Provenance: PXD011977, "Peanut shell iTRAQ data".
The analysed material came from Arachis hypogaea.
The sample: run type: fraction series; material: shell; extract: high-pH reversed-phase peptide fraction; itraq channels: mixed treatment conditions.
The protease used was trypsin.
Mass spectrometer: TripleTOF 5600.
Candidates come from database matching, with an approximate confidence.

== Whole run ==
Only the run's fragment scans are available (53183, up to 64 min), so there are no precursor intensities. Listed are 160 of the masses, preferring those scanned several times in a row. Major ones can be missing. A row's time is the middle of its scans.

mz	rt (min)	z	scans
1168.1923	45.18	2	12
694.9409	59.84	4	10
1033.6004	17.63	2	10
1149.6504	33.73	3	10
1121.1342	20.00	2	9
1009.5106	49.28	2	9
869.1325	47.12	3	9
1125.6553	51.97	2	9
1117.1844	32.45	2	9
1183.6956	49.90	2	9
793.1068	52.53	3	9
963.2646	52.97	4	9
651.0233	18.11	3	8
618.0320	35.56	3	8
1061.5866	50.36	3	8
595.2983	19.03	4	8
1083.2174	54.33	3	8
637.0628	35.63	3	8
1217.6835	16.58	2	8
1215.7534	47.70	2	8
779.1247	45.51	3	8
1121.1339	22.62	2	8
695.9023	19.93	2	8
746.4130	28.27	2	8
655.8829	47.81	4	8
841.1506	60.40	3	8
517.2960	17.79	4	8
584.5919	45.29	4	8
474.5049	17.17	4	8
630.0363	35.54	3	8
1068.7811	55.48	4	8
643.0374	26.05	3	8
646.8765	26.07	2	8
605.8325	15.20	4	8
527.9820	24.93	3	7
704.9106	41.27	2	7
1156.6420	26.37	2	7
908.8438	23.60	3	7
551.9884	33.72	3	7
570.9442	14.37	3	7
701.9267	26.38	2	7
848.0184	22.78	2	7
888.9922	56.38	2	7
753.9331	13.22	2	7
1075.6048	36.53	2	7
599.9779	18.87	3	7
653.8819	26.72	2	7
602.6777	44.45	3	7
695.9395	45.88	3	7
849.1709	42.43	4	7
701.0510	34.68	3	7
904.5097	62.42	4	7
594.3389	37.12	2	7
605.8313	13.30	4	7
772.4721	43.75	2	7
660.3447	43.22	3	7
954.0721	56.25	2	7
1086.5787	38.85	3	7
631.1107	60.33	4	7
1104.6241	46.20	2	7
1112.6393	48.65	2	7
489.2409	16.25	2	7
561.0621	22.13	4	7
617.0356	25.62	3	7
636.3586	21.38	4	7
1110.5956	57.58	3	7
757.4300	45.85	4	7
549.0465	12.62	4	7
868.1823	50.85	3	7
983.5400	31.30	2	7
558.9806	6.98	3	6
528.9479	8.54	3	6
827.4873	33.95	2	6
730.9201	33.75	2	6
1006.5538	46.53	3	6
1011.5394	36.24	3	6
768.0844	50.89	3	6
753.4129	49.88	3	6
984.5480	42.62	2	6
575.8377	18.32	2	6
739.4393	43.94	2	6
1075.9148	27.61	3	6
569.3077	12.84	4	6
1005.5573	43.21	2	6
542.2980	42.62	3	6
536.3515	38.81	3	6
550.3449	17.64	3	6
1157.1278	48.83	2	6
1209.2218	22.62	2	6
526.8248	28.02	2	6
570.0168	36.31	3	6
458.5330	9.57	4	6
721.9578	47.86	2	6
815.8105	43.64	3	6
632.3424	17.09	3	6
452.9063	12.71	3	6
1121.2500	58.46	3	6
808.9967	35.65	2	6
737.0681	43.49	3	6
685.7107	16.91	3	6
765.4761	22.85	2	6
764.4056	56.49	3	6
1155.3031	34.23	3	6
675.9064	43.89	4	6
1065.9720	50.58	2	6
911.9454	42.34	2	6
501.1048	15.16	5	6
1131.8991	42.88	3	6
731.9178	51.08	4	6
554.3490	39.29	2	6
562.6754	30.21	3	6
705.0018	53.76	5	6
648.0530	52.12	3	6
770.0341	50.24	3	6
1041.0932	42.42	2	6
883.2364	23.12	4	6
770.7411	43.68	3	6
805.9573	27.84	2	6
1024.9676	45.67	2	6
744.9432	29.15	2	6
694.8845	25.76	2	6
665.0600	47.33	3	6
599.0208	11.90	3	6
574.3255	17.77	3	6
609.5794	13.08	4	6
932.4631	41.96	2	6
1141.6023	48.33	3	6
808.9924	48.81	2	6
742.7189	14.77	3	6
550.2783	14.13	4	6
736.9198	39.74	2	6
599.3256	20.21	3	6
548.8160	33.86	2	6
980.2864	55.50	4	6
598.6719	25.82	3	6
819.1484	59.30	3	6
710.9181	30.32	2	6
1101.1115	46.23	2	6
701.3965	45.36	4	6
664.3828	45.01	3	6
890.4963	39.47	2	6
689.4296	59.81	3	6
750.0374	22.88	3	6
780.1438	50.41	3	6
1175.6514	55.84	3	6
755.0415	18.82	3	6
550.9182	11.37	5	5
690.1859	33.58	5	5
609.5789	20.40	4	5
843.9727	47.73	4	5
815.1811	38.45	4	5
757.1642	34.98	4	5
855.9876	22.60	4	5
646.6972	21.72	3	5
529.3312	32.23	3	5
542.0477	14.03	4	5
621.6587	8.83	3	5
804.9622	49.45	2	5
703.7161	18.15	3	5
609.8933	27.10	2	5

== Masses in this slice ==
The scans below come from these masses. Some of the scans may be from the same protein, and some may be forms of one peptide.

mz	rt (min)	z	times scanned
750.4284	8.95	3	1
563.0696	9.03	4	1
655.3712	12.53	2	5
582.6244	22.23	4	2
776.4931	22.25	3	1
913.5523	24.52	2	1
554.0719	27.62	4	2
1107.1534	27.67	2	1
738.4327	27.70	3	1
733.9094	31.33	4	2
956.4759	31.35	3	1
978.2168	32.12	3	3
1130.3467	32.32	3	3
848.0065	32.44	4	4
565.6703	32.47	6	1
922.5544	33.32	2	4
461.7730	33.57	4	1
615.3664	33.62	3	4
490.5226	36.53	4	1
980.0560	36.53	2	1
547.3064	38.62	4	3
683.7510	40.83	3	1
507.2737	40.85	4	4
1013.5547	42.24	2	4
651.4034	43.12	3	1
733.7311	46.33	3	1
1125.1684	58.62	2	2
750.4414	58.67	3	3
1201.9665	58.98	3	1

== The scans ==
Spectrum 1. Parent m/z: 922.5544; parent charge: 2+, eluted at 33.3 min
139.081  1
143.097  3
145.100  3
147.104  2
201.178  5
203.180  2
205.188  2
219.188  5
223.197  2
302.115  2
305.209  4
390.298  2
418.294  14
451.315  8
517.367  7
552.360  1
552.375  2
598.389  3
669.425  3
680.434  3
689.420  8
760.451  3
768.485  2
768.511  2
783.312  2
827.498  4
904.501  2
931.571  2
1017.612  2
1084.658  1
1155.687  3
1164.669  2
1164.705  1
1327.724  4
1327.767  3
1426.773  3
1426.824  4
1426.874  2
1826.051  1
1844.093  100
Top candidate: [+304.2054]-LVGDASGLFGATK[+304.2054]
Confidence in the match: 0.99
Assigned peaks:
1844.093  parent
418.294  b1
689.420  b4
451.315  y1
517.367  b2
1327.724  y11
827.498  y5
1155.687  y9
680.434  y4
760.451  b5
1426.773  y12
390.298  a1
904.501  b7
1164.669  b9
552.360  y2

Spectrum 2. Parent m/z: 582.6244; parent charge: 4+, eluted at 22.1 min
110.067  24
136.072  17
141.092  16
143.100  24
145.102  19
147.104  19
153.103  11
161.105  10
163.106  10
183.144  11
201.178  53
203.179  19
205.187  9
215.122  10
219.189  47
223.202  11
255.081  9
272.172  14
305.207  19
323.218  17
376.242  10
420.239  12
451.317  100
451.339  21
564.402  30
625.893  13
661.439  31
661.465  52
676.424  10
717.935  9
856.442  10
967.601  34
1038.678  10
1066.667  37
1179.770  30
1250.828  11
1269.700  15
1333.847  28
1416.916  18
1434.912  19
Top candidate: [+304.2054]-K[+304.2054]TEVLATTITPLK[+304.2054]
Confidence in the match: 0.99
Assigned peaks:
451.317  y1
661.465  y3
1066.667  b4
967.601  b3
564.402  y2
1179.770  b5
1333.847  b7-18
625.893  b6(2+)
1038.678  a4
676.424  b7(2+)
717.935  b8-18(2+)

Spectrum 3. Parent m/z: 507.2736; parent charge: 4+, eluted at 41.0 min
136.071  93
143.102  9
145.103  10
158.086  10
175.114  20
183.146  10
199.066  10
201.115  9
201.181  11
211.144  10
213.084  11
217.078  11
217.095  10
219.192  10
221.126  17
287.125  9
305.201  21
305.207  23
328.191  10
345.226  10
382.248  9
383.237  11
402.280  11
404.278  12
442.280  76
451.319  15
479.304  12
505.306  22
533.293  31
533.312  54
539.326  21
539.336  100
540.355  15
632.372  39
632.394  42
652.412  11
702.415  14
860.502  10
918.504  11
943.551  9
Top candidate: [+304.2054]-PMVVETFSEYPPLGR
Confidence in the match: 0.85
Assigned peaks:
442.280  y4
533.312  b2
632.372  b3
505.306  a2
539.326  y5
860.502  b5
345.226  y3
328.191  internal-VVE

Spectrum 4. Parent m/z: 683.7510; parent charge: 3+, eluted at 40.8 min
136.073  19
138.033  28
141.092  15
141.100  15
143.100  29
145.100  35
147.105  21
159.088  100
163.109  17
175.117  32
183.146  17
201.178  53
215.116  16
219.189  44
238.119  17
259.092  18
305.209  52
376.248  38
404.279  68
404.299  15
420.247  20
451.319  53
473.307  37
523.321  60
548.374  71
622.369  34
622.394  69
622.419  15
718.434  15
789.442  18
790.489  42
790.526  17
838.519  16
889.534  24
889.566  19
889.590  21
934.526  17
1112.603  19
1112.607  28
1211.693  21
Top candidate: [+304.2054]-AFVPAVLLGEAEPK[+304.2054]
Confidence in the match: 0.99
Assigned peaks:
548.374  y2
622.394  b3
523.321  b2
451.319  y1
790.489  b5
376.248  b1
889.534  b6
934.526  y6

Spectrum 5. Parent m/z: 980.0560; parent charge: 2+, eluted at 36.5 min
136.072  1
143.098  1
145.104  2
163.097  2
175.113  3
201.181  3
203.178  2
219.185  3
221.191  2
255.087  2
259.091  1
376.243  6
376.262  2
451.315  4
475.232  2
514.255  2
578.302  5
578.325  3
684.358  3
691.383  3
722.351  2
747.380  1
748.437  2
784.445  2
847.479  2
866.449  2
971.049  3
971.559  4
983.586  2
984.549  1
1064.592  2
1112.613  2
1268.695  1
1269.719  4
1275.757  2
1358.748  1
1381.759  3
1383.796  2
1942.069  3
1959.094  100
Top candidate: [+304.2054]-ASDLGVESIVIGMAHR
Confidence in the match: 0.90
Assigned peaks:
376.243  b1
578.302  b3
971.559  parent-18(2+) M+1
971.049  parent-18(2+)
691.383  b4
1381.759  y13
684.358  y6
847.479  b6
514.255  y4
1268.695  y12

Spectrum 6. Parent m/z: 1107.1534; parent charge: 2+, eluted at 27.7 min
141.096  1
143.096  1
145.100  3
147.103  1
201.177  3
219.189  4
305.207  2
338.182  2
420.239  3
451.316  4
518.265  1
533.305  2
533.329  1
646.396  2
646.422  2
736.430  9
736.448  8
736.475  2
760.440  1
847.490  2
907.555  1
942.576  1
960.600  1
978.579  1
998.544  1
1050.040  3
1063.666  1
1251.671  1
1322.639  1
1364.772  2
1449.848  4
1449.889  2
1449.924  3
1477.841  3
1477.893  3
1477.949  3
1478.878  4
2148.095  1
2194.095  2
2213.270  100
Top candidate: [+304.2054]-RFGLEGGETLIPGMK[+304.2054]
Confidence in the match: 0.90
Assigned peaks:
2213.270  parent
736.430  y4
451.316  y1
1449.848  a11
1477.841  b11
1364.772  b10
1251.671  b9
1063.666  y7

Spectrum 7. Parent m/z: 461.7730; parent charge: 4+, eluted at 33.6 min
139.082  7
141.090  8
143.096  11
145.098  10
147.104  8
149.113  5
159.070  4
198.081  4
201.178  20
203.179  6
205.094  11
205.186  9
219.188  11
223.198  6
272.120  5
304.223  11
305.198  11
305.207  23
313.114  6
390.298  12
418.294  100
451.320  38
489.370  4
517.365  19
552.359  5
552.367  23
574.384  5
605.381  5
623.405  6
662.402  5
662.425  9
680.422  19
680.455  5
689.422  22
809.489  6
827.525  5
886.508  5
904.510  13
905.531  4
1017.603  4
Same neutral mass as scan 1, in a different charge state and at about the same time. The peaks in common include that scan's b1, b2, b4, b7, y1, y2 and y4.
Top candidate: [+304.2054]-LVGDASGLFGATK[+304.2054]
Confidence in the match: 0.99
Assigned peaks:
418.294  b1
451.320  y1
552.367  y2
689.422  b4
517.365  b2
680.422  y4
904.510  b7
390.298  a1
662.425  y4-18
623.405  y3
809.489  y5-18
886.508  b7-18
605.381  y3-18
574.384  b3
1017.603  b8
489.370  a2

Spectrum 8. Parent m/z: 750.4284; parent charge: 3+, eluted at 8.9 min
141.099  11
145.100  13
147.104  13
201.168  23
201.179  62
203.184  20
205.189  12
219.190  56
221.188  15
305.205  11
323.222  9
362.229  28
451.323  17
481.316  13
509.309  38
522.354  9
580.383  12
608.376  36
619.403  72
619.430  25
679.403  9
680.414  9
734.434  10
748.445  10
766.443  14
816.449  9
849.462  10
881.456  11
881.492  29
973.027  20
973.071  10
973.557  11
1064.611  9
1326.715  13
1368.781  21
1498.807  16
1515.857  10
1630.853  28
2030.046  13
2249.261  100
Top candidate: [+304.2054]-GFVASN[+0.9840]SK[+304.2054]DDPAK[+304.2054]
Confidence in the match: 0.98
Assigned peaks:
2249.261  parent
619.403  y3
509.309  b2
608.376  b3
1630.853  b10
362.229  b1
1368.781  y7
451.323  y1
1498.807  b9-17
766.443  b5
481.316  a2
580.383  a3
881.456  b6
849.462  y5
734.434  y4
679.403  b4
522.354  y2

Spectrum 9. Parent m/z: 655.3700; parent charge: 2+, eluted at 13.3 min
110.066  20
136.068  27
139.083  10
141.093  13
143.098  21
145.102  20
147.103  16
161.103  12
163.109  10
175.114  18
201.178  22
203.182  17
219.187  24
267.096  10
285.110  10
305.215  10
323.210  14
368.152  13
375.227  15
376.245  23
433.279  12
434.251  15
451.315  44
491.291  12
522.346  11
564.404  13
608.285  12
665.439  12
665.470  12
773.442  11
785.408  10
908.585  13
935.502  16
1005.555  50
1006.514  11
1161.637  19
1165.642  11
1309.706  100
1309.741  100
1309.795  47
Top candidate: [+304.2054]-ATQ[+0.9840]TIDLSR
Confidence in the match: 0.25
Assigned peaks:
376.245  b1
935.502  b6
305.215  cleaved tag

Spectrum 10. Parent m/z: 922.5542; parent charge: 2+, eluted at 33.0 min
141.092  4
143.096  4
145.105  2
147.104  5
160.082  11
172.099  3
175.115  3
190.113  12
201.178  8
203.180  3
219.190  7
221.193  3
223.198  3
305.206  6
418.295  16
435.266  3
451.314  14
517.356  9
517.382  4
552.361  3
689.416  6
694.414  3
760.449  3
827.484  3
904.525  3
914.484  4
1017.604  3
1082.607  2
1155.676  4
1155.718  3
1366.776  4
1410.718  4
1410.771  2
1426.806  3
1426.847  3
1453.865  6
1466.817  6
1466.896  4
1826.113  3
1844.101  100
Same precursor as scan 1 and at about the same time. The peaks in common include scan 1's b1, b2, b4, b5, y1, y2, y5 and y9.
Top candidate: [+304.2054]-LVGDASGLFGATK[+304.2054]
Confidence in the match: 0.99
Assigned peaks:
418.295  b1
451.314  y1
517.356  b2
689.416  b4
1155.676  y9
1017.604  b8
760.449  b5
827.484  y5
1426.806  y12
552.361  y2

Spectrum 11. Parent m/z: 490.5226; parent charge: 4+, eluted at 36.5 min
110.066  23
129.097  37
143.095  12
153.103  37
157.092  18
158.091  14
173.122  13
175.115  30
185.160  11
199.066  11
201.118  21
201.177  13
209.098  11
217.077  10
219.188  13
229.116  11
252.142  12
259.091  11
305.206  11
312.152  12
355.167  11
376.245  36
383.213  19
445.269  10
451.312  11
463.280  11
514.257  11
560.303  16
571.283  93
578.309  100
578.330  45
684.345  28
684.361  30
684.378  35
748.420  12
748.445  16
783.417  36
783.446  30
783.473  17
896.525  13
Same neutral mass as scan 5, at another charge and at about the same time. Recurring here: scan 5's b1, b3, y4 and y6.
Top candidate: [+304.2054]-ASDLGVESIVIGMAHR
Confidence in the match: 0.99
Assigned peaks:
578.309  b3
571.283  y5
783.417  y7
376.245  b1
684.361  y6
383.213  y3
560.303  b3-18
158.091  y1-17
896.525  y8
748.420  b5
514.257  y4
463.280  b2
445.269  b2-18

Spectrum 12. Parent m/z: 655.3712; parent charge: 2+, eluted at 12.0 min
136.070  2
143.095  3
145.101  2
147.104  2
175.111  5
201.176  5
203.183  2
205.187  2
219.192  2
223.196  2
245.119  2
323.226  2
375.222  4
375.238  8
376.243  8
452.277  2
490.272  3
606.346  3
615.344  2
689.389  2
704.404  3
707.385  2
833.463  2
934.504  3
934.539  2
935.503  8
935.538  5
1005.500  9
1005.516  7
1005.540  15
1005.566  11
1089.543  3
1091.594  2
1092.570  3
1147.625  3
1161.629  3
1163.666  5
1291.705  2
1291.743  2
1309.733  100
Top candidate: [+304.2054]-ATQ[+0.9840]TIDLSR
Confidence in the match: 0.45
Assigned peaks:
1309.733  parent
376.243  b1
935.503  b6
375.238  y3
934.504  y8
704.404  y6
490.272  y4
606.346  b3
707.385  b4
689.389  b4-18

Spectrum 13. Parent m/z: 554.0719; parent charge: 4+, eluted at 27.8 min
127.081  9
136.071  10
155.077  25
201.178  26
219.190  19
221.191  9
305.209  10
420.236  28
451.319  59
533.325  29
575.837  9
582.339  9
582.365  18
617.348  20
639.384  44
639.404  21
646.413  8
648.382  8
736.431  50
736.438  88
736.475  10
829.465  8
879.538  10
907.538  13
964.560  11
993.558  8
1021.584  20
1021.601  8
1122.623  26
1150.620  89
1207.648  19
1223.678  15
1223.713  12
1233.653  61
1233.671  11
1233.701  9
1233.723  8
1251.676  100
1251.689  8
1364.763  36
Same neutral mass as scan 6, at another charge and at about the same time. The peaks in common include scan 6's b9, b10, y1 and y4.
Top candidate: [+304.2054]-RFGLEGGETLIPGMK[+304.2054]
Confidence in the match: 0.99
Assigned peaks:
1251.676  b9
1150.620  b8
1233.653  b9-18
451.319  y1
736.431  y4
639.384  y3
1364.763  b10
1021.584  b7
582.365  y2
1223.678  a9
907.538  b5
964.560  b6
879.538  a5
648.382  b3-17

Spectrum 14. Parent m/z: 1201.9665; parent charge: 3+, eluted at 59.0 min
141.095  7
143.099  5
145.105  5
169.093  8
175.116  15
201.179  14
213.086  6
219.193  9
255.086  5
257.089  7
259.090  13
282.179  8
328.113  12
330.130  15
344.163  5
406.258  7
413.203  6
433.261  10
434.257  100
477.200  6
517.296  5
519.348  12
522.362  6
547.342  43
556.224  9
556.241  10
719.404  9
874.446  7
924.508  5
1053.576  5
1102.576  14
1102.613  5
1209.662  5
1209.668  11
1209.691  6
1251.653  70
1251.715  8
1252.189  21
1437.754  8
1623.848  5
Top candidate: [+304.2054]-EIPDDLDPALYGFTEADLDREFFLGVWR
Confidence in the match: 0.90
Assigned peaks:
434.257  b1
547.342  b2
175.116  y1
1102.576  b7
519.348  a2
328.113  internal-PDD
556.224  internal-PDDLD
1437.754  y11
874.446  b5
406.258  a1
924.508  y7
1623.848  y13
1209.662  y9
517.296  y4

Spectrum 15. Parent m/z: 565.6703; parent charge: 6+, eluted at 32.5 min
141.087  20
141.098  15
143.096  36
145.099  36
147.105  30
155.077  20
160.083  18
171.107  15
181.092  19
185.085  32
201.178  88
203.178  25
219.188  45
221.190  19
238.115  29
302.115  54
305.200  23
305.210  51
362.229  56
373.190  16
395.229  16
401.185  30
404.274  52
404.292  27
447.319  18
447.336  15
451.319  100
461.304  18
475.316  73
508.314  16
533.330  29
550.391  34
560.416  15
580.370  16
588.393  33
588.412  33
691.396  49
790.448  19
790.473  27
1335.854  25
Top candidate: [+304.2054]-VETGVLK[+304.2054]PGM[+15.9949]VVTFGPTGLTTEVK[+304.2054]
Confidence in the match: 0.85
Assigned peaks:
451.319  y1
404.274  b1
691.396  b4
550.391  y2
401.185  internal-PGM[+15.9949]V
533.330  b2
790.473  b5
1335.854  b7

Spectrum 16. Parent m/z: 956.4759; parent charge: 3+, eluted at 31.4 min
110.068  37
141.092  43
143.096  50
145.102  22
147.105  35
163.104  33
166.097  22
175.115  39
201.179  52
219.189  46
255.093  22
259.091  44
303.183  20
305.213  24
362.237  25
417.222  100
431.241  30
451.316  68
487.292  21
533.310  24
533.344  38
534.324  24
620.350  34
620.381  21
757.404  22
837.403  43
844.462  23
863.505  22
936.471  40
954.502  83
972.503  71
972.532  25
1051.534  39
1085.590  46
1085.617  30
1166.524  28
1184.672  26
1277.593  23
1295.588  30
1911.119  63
Top candidate: [+304.2054]-LDSHSQLVSDSVEDDVASFDNQR
Confidence in the match: 0.99
Assigned peaks:
417.222  y3
954.502  b6-18
972.503  b6
1085.590  b7
837.403  y7
936.471  y8
1051.534  b17(2+)
620.350  b3
1295.588  y11
1166.524  y10
1184.672  b8
844.462  b5
757.404  b4
303.183  y2

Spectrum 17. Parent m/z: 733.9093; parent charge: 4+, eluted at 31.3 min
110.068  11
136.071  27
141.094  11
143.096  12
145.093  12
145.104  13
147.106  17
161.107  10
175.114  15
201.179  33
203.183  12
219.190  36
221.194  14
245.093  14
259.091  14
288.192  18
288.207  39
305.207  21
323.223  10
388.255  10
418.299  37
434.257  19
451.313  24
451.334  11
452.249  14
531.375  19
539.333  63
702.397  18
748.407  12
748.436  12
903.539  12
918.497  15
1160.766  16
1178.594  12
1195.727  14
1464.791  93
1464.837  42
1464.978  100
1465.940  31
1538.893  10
Top candidate: [+304.2054]-M[+15.9949]IPTK[+304.2054]PM[+15.9949]VVETFSEYPPLGR
Confidence in the match: 0.90
Assigned peaks:
539.333  y5
702.397  y6
1195.727  b5
452.249  b1
1538.893  b8

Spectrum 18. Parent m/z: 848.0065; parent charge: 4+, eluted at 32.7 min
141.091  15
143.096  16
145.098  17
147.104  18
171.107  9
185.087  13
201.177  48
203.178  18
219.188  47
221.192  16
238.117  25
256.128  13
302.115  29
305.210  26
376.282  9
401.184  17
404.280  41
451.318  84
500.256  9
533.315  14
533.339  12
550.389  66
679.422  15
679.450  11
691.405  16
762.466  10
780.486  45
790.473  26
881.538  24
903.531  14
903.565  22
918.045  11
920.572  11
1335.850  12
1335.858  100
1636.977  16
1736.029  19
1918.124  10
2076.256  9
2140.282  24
Same neutral mass as scan 15, at another charge and at about the same time. Recurring here: scan 15's b1, b4, b5, b7, y1 and y2.
Top candidate: [+304.2054]-VETGVLK[+304.2054]PGM[+15.9949]VVTFGPTGLTTEVK[+304.2054]
Confidence in the match: 0.90
Also possible: [+304.2054]-VETGVLK[+304.2054]P[+15.9949]GMVVTFGPTGLTTEVK[+304.2054] (0.05)
The fragments leave the site open.
Assigned peaks (best match):
451.318  y1
550.389  y2
780.486  y4
404.280  b1
302.115  internal-PGM[+15.9949]
790.473  b5
238.117  internal-GPT-18
881.538  y5
1736.029  b11
401.184  internal-PGM[+15.9949]V
691.405  b4
1636.977  b10
679.422  y3
533.315  b2
903.531  b6
256.128  internal-GPT
1335.850  b7
918.045  b12(2+)
762.466  y4-18
1918.124  b13-18
376.282  a1
500.256  internal-PGM[+15.9949]VV

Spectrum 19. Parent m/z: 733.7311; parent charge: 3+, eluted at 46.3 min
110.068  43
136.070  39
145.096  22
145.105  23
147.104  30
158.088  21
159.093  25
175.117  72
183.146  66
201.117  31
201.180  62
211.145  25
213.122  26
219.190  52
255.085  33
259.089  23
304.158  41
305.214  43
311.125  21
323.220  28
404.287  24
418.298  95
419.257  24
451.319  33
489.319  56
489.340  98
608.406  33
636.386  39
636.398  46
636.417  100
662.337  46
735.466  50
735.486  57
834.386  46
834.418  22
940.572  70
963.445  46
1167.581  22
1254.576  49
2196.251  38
Top candidate: [+304.2054]-IAFVPISGFEGDNMIER
Confidence in the match: 0.99
Assigned peaks:
489.340  b2
418.298  b1
175.117  y1
735.466  b4
662.337  y5
834.386  y7
636.398  b3
305.214  cleaved tag
304.158  y2
608.406  a3

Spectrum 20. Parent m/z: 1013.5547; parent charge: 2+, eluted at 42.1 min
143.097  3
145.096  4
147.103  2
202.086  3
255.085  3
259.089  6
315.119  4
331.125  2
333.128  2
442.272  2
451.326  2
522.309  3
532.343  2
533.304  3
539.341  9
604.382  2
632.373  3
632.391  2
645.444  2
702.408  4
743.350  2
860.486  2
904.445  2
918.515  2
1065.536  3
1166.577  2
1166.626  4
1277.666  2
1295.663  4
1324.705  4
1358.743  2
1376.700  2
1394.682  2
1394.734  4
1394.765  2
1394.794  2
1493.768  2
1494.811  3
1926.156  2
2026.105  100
The same neutral mass as scan 3, at another charge. Shared peaks include that scan's b2, b3, b5 and y4.
Top candidate: [+304.2054]-PMVVETFSEYPPLGR
Confidence in the match: 0.80
Assigned peaks:
539.341  y5
533.304  b2
522.309  y5-17
1065.536  y9
632.373  b3
1376.700  y12-18
860.486  b5
1166.577  y10
604.382  a3
442.272  y4
1394.682  y12
1493.768  y13

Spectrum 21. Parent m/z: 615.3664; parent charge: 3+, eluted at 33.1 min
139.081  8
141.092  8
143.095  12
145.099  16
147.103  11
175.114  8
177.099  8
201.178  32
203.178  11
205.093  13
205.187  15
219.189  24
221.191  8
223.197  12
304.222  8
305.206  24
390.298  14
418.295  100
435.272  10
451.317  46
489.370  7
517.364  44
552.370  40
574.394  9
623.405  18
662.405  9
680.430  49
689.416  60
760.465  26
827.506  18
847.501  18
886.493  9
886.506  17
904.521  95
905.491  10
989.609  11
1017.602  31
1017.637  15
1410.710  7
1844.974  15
The same neutral mass as scan 7, in a different charge state and at about the same time. Shared peaks include scan 7's b3, b4, b7, b8, y1, y2, y3 and y4.
Top candidate: [+304.2054]-LVGDASGLFGATK[+304.2054]
Confidence in the match: 0.99
Assigned peaks:
418.295  b1
904.521  b7
689.416  b4
680.430  y4
451.317  y1
517.364  b2
552.370  y2
1017.602  b8
760.465  b5
827.506  y5
847.501  b6
623.405  y3
390.298  a1
574.394  b3
886.493  b7-18
662.405  y4-18
489.370  a2

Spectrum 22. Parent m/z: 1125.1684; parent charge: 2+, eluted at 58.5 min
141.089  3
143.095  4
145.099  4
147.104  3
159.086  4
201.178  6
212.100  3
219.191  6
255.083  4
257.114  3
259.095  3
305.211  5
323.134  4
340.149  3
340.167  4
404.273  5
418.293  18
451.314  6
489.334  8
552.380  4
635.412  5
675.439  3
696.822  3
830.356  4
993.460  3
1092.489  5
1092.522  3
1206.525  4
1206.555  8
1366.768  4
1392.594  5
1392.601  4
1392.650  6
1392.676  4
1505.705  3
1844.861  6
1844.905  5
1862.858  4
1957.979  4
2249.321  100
Top candidate: [+304.2054]-LAWSTLFENFLATK[+304.2054]
Confidence in the match: 0.60
Assigned peaks:
418.293  b1
489.334  b2
451.314  y1
305.211  cleaved tag

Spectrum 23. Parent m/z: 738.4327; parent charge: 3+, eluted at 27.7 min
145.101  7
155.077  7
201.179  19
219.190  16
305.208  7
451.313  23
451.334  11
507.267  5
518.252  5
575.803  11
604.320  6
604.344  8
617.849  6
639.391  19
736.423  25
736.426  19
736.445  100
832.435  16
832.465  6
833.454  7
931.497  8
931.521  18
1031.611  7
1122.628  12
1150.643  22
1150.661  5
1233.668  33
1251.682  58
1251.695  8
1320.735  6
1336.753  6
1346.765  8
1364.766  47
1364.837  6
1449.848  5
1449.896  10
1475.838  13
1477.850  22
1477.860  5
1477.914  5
The same neutral mass as scan 6, in a different charge state and at about the same time. The peaks in common include scan 6's b9, b10, b11, y1 and y4.
Top candidate: [+304.2054]-RFGLEGGETLIPGMK[+304.2054]
Confidence in the match: 0.90
Assigned peaks:
1251.682  b9
1364.766  b10
1233.668  b9-18
451.313  y1
1477.850  b11
1150.643  b8
639.391  y3
736.426  y4
1122.628  a8
575.803  b8(2+)
1346.765  b10-18
1449.848  a11

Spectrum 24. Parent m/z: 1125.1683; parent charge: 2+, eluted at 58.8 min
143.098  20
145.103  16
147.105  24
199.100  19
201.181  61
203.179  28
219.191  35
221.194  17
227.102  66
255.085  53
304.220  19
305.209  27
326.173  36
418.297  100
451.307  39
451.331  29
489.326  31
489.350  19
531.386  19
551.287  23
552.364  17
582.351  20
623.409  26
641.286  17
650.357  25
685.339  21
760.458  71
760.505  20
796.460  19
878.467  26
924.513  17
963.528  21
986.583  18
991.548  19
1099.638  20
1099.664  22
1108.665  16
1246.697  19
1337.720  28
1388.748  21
Top candidate: [+304.2054]-LAWSTLFENFLATK[+304.2054]
Confidence in the match: 0.90
Assigned peaks:
418.297  b1
489.326  b2
623.409  y3
552.364  y2

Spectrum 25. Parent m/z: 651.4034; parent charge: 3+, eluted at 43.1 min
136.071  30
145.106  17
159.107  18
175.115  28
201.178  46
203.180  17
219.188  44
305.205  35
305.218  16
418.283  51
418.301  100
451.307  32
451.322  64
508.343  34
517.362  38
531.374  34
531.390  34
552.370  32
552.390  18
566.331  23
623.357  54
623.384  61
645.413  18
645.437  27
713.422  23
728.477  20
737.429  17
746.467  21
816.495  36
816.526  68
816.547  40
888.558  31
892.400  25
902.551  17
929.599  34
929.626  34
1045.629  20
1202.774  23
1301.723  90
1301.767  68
Top candidate: [+304.2054]-IVQTIDAAVNATK[+304.2054]
Confidence in the match: 0.99
Assigned peaks:
418.301  b1
451.322  y1
517.362  b2
552.370  y2
645.437  b3
746.467  b4
728.477  b4-18
1045.629  b7

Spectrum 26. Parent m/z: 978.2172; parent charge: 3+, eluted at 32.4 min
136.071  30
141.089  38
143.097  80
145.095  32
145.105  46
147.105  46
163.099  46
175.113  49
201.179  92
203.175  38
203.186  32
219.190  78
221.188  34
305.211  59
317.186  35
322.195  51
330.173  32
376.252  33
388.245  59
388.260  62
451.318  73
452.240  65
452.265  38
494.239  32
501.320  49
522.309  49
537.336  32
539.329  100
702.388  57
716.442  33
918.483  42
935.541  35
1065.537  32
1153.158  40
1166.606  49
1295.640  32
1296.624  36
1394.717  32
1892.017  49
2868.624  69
The same neutral mass as scan 17, at another charge. Recurring here: that scan's b1, y5 and y6.
Top candidate: [+304.2054]-M[+15.9949]IPTK[+304.2054]PM[+15.9949]VVETFSEYPPLGR
Confidence in the match: 0.90
Assigned peaks:
539.329  y5
452.240  b1
702.388  y6
1166.606  y10
522.309  y5-17
918.483  y8
1394.717  y12
1295.640  y11
537.336  a2
1065.537  y9

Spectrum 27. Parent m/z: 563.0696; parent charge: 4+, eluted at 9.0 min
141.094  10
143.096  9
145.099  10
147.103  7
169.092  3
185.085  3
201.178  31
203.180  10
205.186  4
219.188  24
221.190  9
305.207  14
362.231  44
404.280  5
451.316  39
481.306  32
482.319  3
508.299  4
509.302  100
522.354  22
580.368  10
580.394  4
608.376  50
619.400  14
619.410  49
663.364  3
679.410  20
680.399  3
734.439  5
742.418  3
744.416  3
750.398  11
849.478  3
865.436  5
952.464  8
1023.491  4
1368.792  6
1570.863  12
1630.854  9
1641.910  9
The same neutral mass as scan 8, in a different charge state and at about the same time. Recurring here: scan 8's b4, b10, y1, y2, y3, y4, y5 and y7.
Top candidate: [+304.2054]-GFVASN[+0.9840]SK[+304.2054]DDPAK[+304.2054]
Confidence in the match: 0.95
Assigned peaks:
509.302  b2
608.376  b3
619.410  y3
362.231  b1
451.316  y1
481.306  a2
522.354  y2
679.410  b4
1570.863  y9
750.398  internal-N[+0.9840]SK[+304.2054]D
580.368  a3
1641.910  y10
1630.854  b10
1368.792  y7
734.439  y4
849.478  y5
742.418  y8(2+)
663.364  internal-K[+304.2054]DD

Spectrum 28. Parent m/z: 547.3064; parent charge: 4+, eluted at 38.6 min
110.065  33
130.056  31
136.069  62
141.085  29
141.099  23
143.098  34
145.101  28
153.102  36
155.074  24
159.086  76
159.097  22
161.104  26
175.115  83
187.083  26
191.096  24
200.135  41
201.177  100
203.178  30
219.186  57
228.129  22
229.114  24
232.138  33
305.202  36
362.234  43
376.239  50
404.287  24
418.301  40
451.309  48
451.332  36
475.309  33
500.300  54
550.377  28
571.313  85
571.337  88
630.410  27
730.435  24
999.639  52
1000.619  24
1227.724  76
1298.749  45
Top candidate: [+304.2054]-K[+304.2054]FDVEAWMPGLER
Confidence in the match: 0.90
Assigned peaks:
571.313  y5
1227.724  b5
500.300  b3(2+)
1298.749  b6

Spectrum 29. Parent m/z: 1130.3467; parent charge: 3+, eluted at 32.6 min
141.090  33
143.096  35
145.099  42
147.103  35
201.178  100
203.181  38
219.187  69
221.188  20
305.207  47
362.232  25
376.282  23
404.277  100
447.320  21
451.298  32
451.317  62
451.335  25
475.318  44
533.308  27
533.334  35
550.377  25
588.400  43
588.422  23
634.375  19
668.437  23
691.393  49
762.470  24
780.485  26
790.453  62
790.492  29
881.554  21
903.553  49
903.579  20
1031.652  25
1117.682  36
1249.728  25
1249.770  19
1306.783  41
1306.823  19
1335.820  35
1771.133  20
The same neutral mass as scan 18, in a different charge state and at about the same time. Recurring here: scan 18's b1, b4, y1, y2 and y4.
Top candidate: [+304.2054]-VETGVLK[+304.2054]PGM[+15.9949]VVTFGPTGLTTEVK[+304.2054]
Confidence in the match: 0.90
Assigned peaks:
404.277  b1
790.453  b5
451.317  y1
903.553  b6
691.393  b4
533.334  b2
1335.820  b7
780.485  y4
550.377  y2
1249.728  y9
762.470  y4-18
376.282  a1
668.437  b7(2+)
634.375  b3

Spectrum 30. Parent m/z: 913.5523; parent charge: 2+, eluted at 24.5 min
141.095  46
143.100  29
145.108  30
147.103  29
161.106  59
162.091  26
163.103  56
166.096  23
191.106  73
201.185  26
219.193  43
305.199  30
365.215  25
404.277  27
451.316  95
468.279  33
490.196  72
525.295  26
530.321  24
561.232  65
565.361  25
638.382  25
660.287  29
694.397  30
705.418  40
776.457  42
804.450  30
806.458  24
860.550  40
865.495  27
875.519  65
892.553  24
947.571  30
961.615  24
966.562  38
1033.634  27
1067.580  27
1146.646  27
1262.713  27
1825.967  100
Top candidate: [+304.2054]-YGLNLTPAQIK[+304.2054]
Confidence in the match: 0.99
Assigned peaks:
451.316  y1
860.550  y5
966.562  b6
468.279  b1
865.495  b5
1262.713  b9
525.295  b2
638.382  b3
961.615  y6

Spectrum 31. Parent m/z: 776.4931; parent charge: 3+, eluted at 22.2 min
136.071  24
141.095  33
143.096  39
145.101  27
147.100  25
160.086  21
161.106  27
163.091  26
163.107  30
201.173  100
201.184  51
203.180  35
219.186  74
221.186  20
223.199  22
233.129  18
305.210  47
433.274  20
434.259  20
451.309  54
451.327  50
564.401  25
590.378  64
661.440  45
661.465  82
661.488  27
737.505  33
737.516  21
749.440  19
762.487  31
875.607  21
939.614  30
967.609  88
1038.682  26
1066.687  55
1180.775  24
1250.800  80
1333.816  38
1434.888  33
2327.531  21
Same neutral mass as scan 2, at another charge and at about the same time. Shared peaks include that scan's b3, b4, y1, y2 and y3.
Top candidate: [+304.2054]-K[+304.2054]TEVLATTITPLK[+304.2054]
Confidence in the match: 0.99
Assigned peaks:
967.609  b3
661.465  y3
1250.800  b6
590.378  b5(2+)
1066.687  b4
451.327  y1
1333.816  b7-18
1434.888  b8-18
939.614  a3
1038.682  a4
564.401  y2
875.607  y5
737.516  b1

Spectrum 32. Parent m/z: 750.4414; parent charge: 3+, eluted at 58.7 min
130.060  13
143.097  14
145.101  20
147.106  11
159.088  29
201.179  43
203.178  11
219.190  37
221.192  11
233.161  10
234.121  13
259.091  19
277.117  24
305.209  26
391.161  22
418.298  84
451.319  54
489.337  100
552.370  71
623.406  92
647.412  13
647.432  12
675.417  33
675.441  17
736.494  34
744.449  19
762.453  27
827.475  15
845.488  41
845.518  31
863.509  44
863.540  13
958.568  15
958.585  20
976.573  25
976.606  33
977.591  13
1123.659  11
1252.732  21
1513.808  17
The same neutral mass as scan 24, in a different charge state and at about the same time. Shared peaks include that scan's b1, b2, y2 and y3.
Top candidate: [+304.2054]-LAWSTLFENFLATK[+304.2054]
Confidence in the match: 0.99
Assigned peaks:
489.337  b2
623.406  y3
418.298  b1
552.370  y2
451.319  y1
863.509  b5
845.488  b5-18
736.494  y4
675.417  b3
762.453  b4
976.573  b6
391.161  internal-FEN
744.449  b4-18
1513.808  b10
958.568  b6-18
647.412  a3
1123.659  b7

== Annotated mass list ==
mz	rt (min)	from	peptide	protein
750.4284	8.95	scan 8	[+304.2054]-GFVASN[+0.9840]SK[+304.2054]DDPAK[+304.2054]	Elongation factor 1-alpha (A0A445BD10)
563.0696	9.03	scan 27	[+304.2054]-GFVASN[+0.9840]SK[+304.2054]DDPAK[+304.2054]	Elongation factor 1-alpha (A0A445BD10)
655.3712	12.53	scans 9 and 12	[+304.2054]-ATQ[+0.9840]TIDLSR (only a guess)	Leucine-rich repeat-containing N-terminal plant-type domain-containing protein (A0A445CLA4), if the peptide is right
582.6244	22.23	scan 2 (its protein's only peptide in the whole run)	[+304.2054]-K[+304.2054]TEVLATTITPLK[+304.2054]	proteasome endopeptidase complex (A0A445D336) (rests on one peptide)
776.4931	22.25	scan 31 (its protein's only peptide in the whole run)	[+304.2054]-K[+304.2054]TEVLATTITPLK[+304.2054]	proteasome endopeptidase complex (A0A445D336) (rests on one peptide)
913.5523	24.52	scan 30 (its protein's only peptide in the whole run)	[+304.2054]-YGLNLTPAQIK[+304.2054]	Haloacid dehalogenase-like hydrolase domain-containing protein 3 (A0A445D5K5) (rests on one peptide)
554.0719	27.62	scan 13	[+304.2054]-RFGLEGGETLIPGMK[+304.2054]	2-oxoglutarate dehydrogenase, mitochondrial (A0A445DAA8)
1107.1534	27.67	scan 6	[+304.2054]-RFGLEGGETLIPGMK[+304.2054]	2-oxoglutarate dehydrogenase, mitochondrial (A0A445DAA8)
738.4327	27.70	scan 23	[+304.2054]-RFGLEGGETLIPGMK[+304.2054]	2-oxoglutarate dehydrogenase, mitochondrial (A0A445DAA8)
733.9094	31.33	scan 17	[+304.2054]-M[+15.9949]IPTK[+304.2054]PM[+15.9949]VVETFSEYPPLGR	Elongation factor 1-alpha (A0A445BD10)
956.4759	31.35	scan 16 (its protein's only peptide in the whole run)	[+304.2054]-LDSHSQLVSDSVEDDVASFDNQR	CCR4-NOT transcription complex subunit (A0A445E4E3) (rests on one peptide)
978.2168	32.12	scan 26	[+304.2054]-M[+15.9949]IPTK[+304.2054]PM[+15.9949]VVETFSEYPPLGR	Elongation factor 1-alpha (A0A445BD10)
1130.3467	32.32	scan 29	[+304.2054]-VETGVLK[+304.2054]PGM[+15.9949]VVTFGPTGLTTEVK[+304.2054]	Elongation factor 1-alpha (A0A445BD10)
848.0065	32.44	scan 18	[+304.2054]-VETGVLK[+304.2054]PGM[+15.9949]VVTFGPTGLTTEVK[+304.2054] (site uncertain)	Elongation factor 1-alpha (A0A445BD10)
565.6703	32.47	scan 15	[+304.2054]-VETGVLK[+304.2054]PGM[+15.9949]VVTFGPTGLTTEVK[+304.2054]	Elongation factor 1-alpha (A0A445BD10)
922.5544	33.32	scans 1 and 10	[+304.2054]-LVGDASGLFGATK[+304.2054]	Leucine-rich repeat-containing N-terminal plant-type domain-containing protein (A0A445CLA4)
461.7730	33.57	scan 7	[+304.2054]-LVGDASGLFGATK[+304.2054]	Leucine-rich repeat-containing N-terminal plant-type domain-containing protein (A0A445CLA4)
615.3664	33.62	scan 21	[+304.2054]-LVGDASGLFGATK[+304.2054]	Leucine-rich repeat-containing N-terminal plant-type domain-containing protein (A0A445CLA4)
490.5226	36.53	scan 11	[+304.2054]-ASDLGVESIVIGMAHR	2-oxoglutarate dehydrogenase, mitochondrial (A0A445DAA8)
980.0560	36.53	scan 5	[+304.2054]-ASDLGVESIVIGMAHR	2-oxoglutarate dehydrogenase, mitochondrial (A0A445DAA8)
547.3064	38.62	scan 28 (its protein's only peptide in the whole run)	[+304.2054]-K[+304.2054]FDVEAWMPGLER	serine--tRNA ligase (A0A445D811) (rests on one peptide)
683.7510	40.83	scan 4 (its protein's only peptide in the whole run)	[+304.2054]-AFVPAVLLGEAEPK[+304.2054]	MIF4G domain-containing protein (A0A445A0R5) (rests on one peptide)
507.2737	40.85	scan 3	[+304.2054]-PMVVETFSEYPPLGR	Elongation factor 1-alpha (A0A445BD10)
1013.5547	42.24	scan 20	[+304.2054]-PMVVETFSEYPPLGR (uncertain)	Elongation factor 1-alpha (A0A445BD10), if the peptide is right
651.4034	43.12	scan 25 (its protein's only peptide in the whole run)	[+304.2054]-IVQTIDAAVNATK[+304.2054]	Thiamine phosphate synthase/TenI domain-containing protein (A0A445AE19) (rests on one peptide)
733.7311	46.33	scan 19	[+304.2054]-IAFVPISGFEGDNMIER	Elongation factor 1-alpha (A0A445BD10)
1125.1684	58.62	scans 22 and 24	[+304.2054]-LAWSTLFENFLATK[+304.2054]	2-oxoglutarate dehydrogenase, mitochondrial (A0A445DAA8)
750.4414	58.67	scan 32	[+304.2054]-LAWSTLFENFLATK[+304.2054]	2-oxoglutarate dehydrogenase, mitochondrial (A0A445DAA8)
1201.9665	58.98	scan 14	[+304.2054]-EIPDDLDPALYGFTEADLDREFFLGVWR	2-oxoglutarate dehydrogenase, mitochondrial (A0A445DAA8)

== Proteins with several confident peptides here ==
- Scans 3, 8, 15, 17, 18, 19, 26, 27 and 29: 5 peptides of Elongation factor 1-alpha (Ahy_A09g041498, A0A445BD10). These scans cover residues 197-213, 264-287, 320-332 and 401-420 of its 456 residues. Scan 20 may belong here too.
- Scans 5, 6, 11, 13, 14, 23, 24 and 32: 4 peptides of 2-oxoglutarate dehydrogenase, mitochondrial (Ahy_A04g017206, A0A445DAA8). These scans cover residues 156-183, 252-265, 271-285 and 291-306 of its 1030 residues. Scan 22 may belong here too.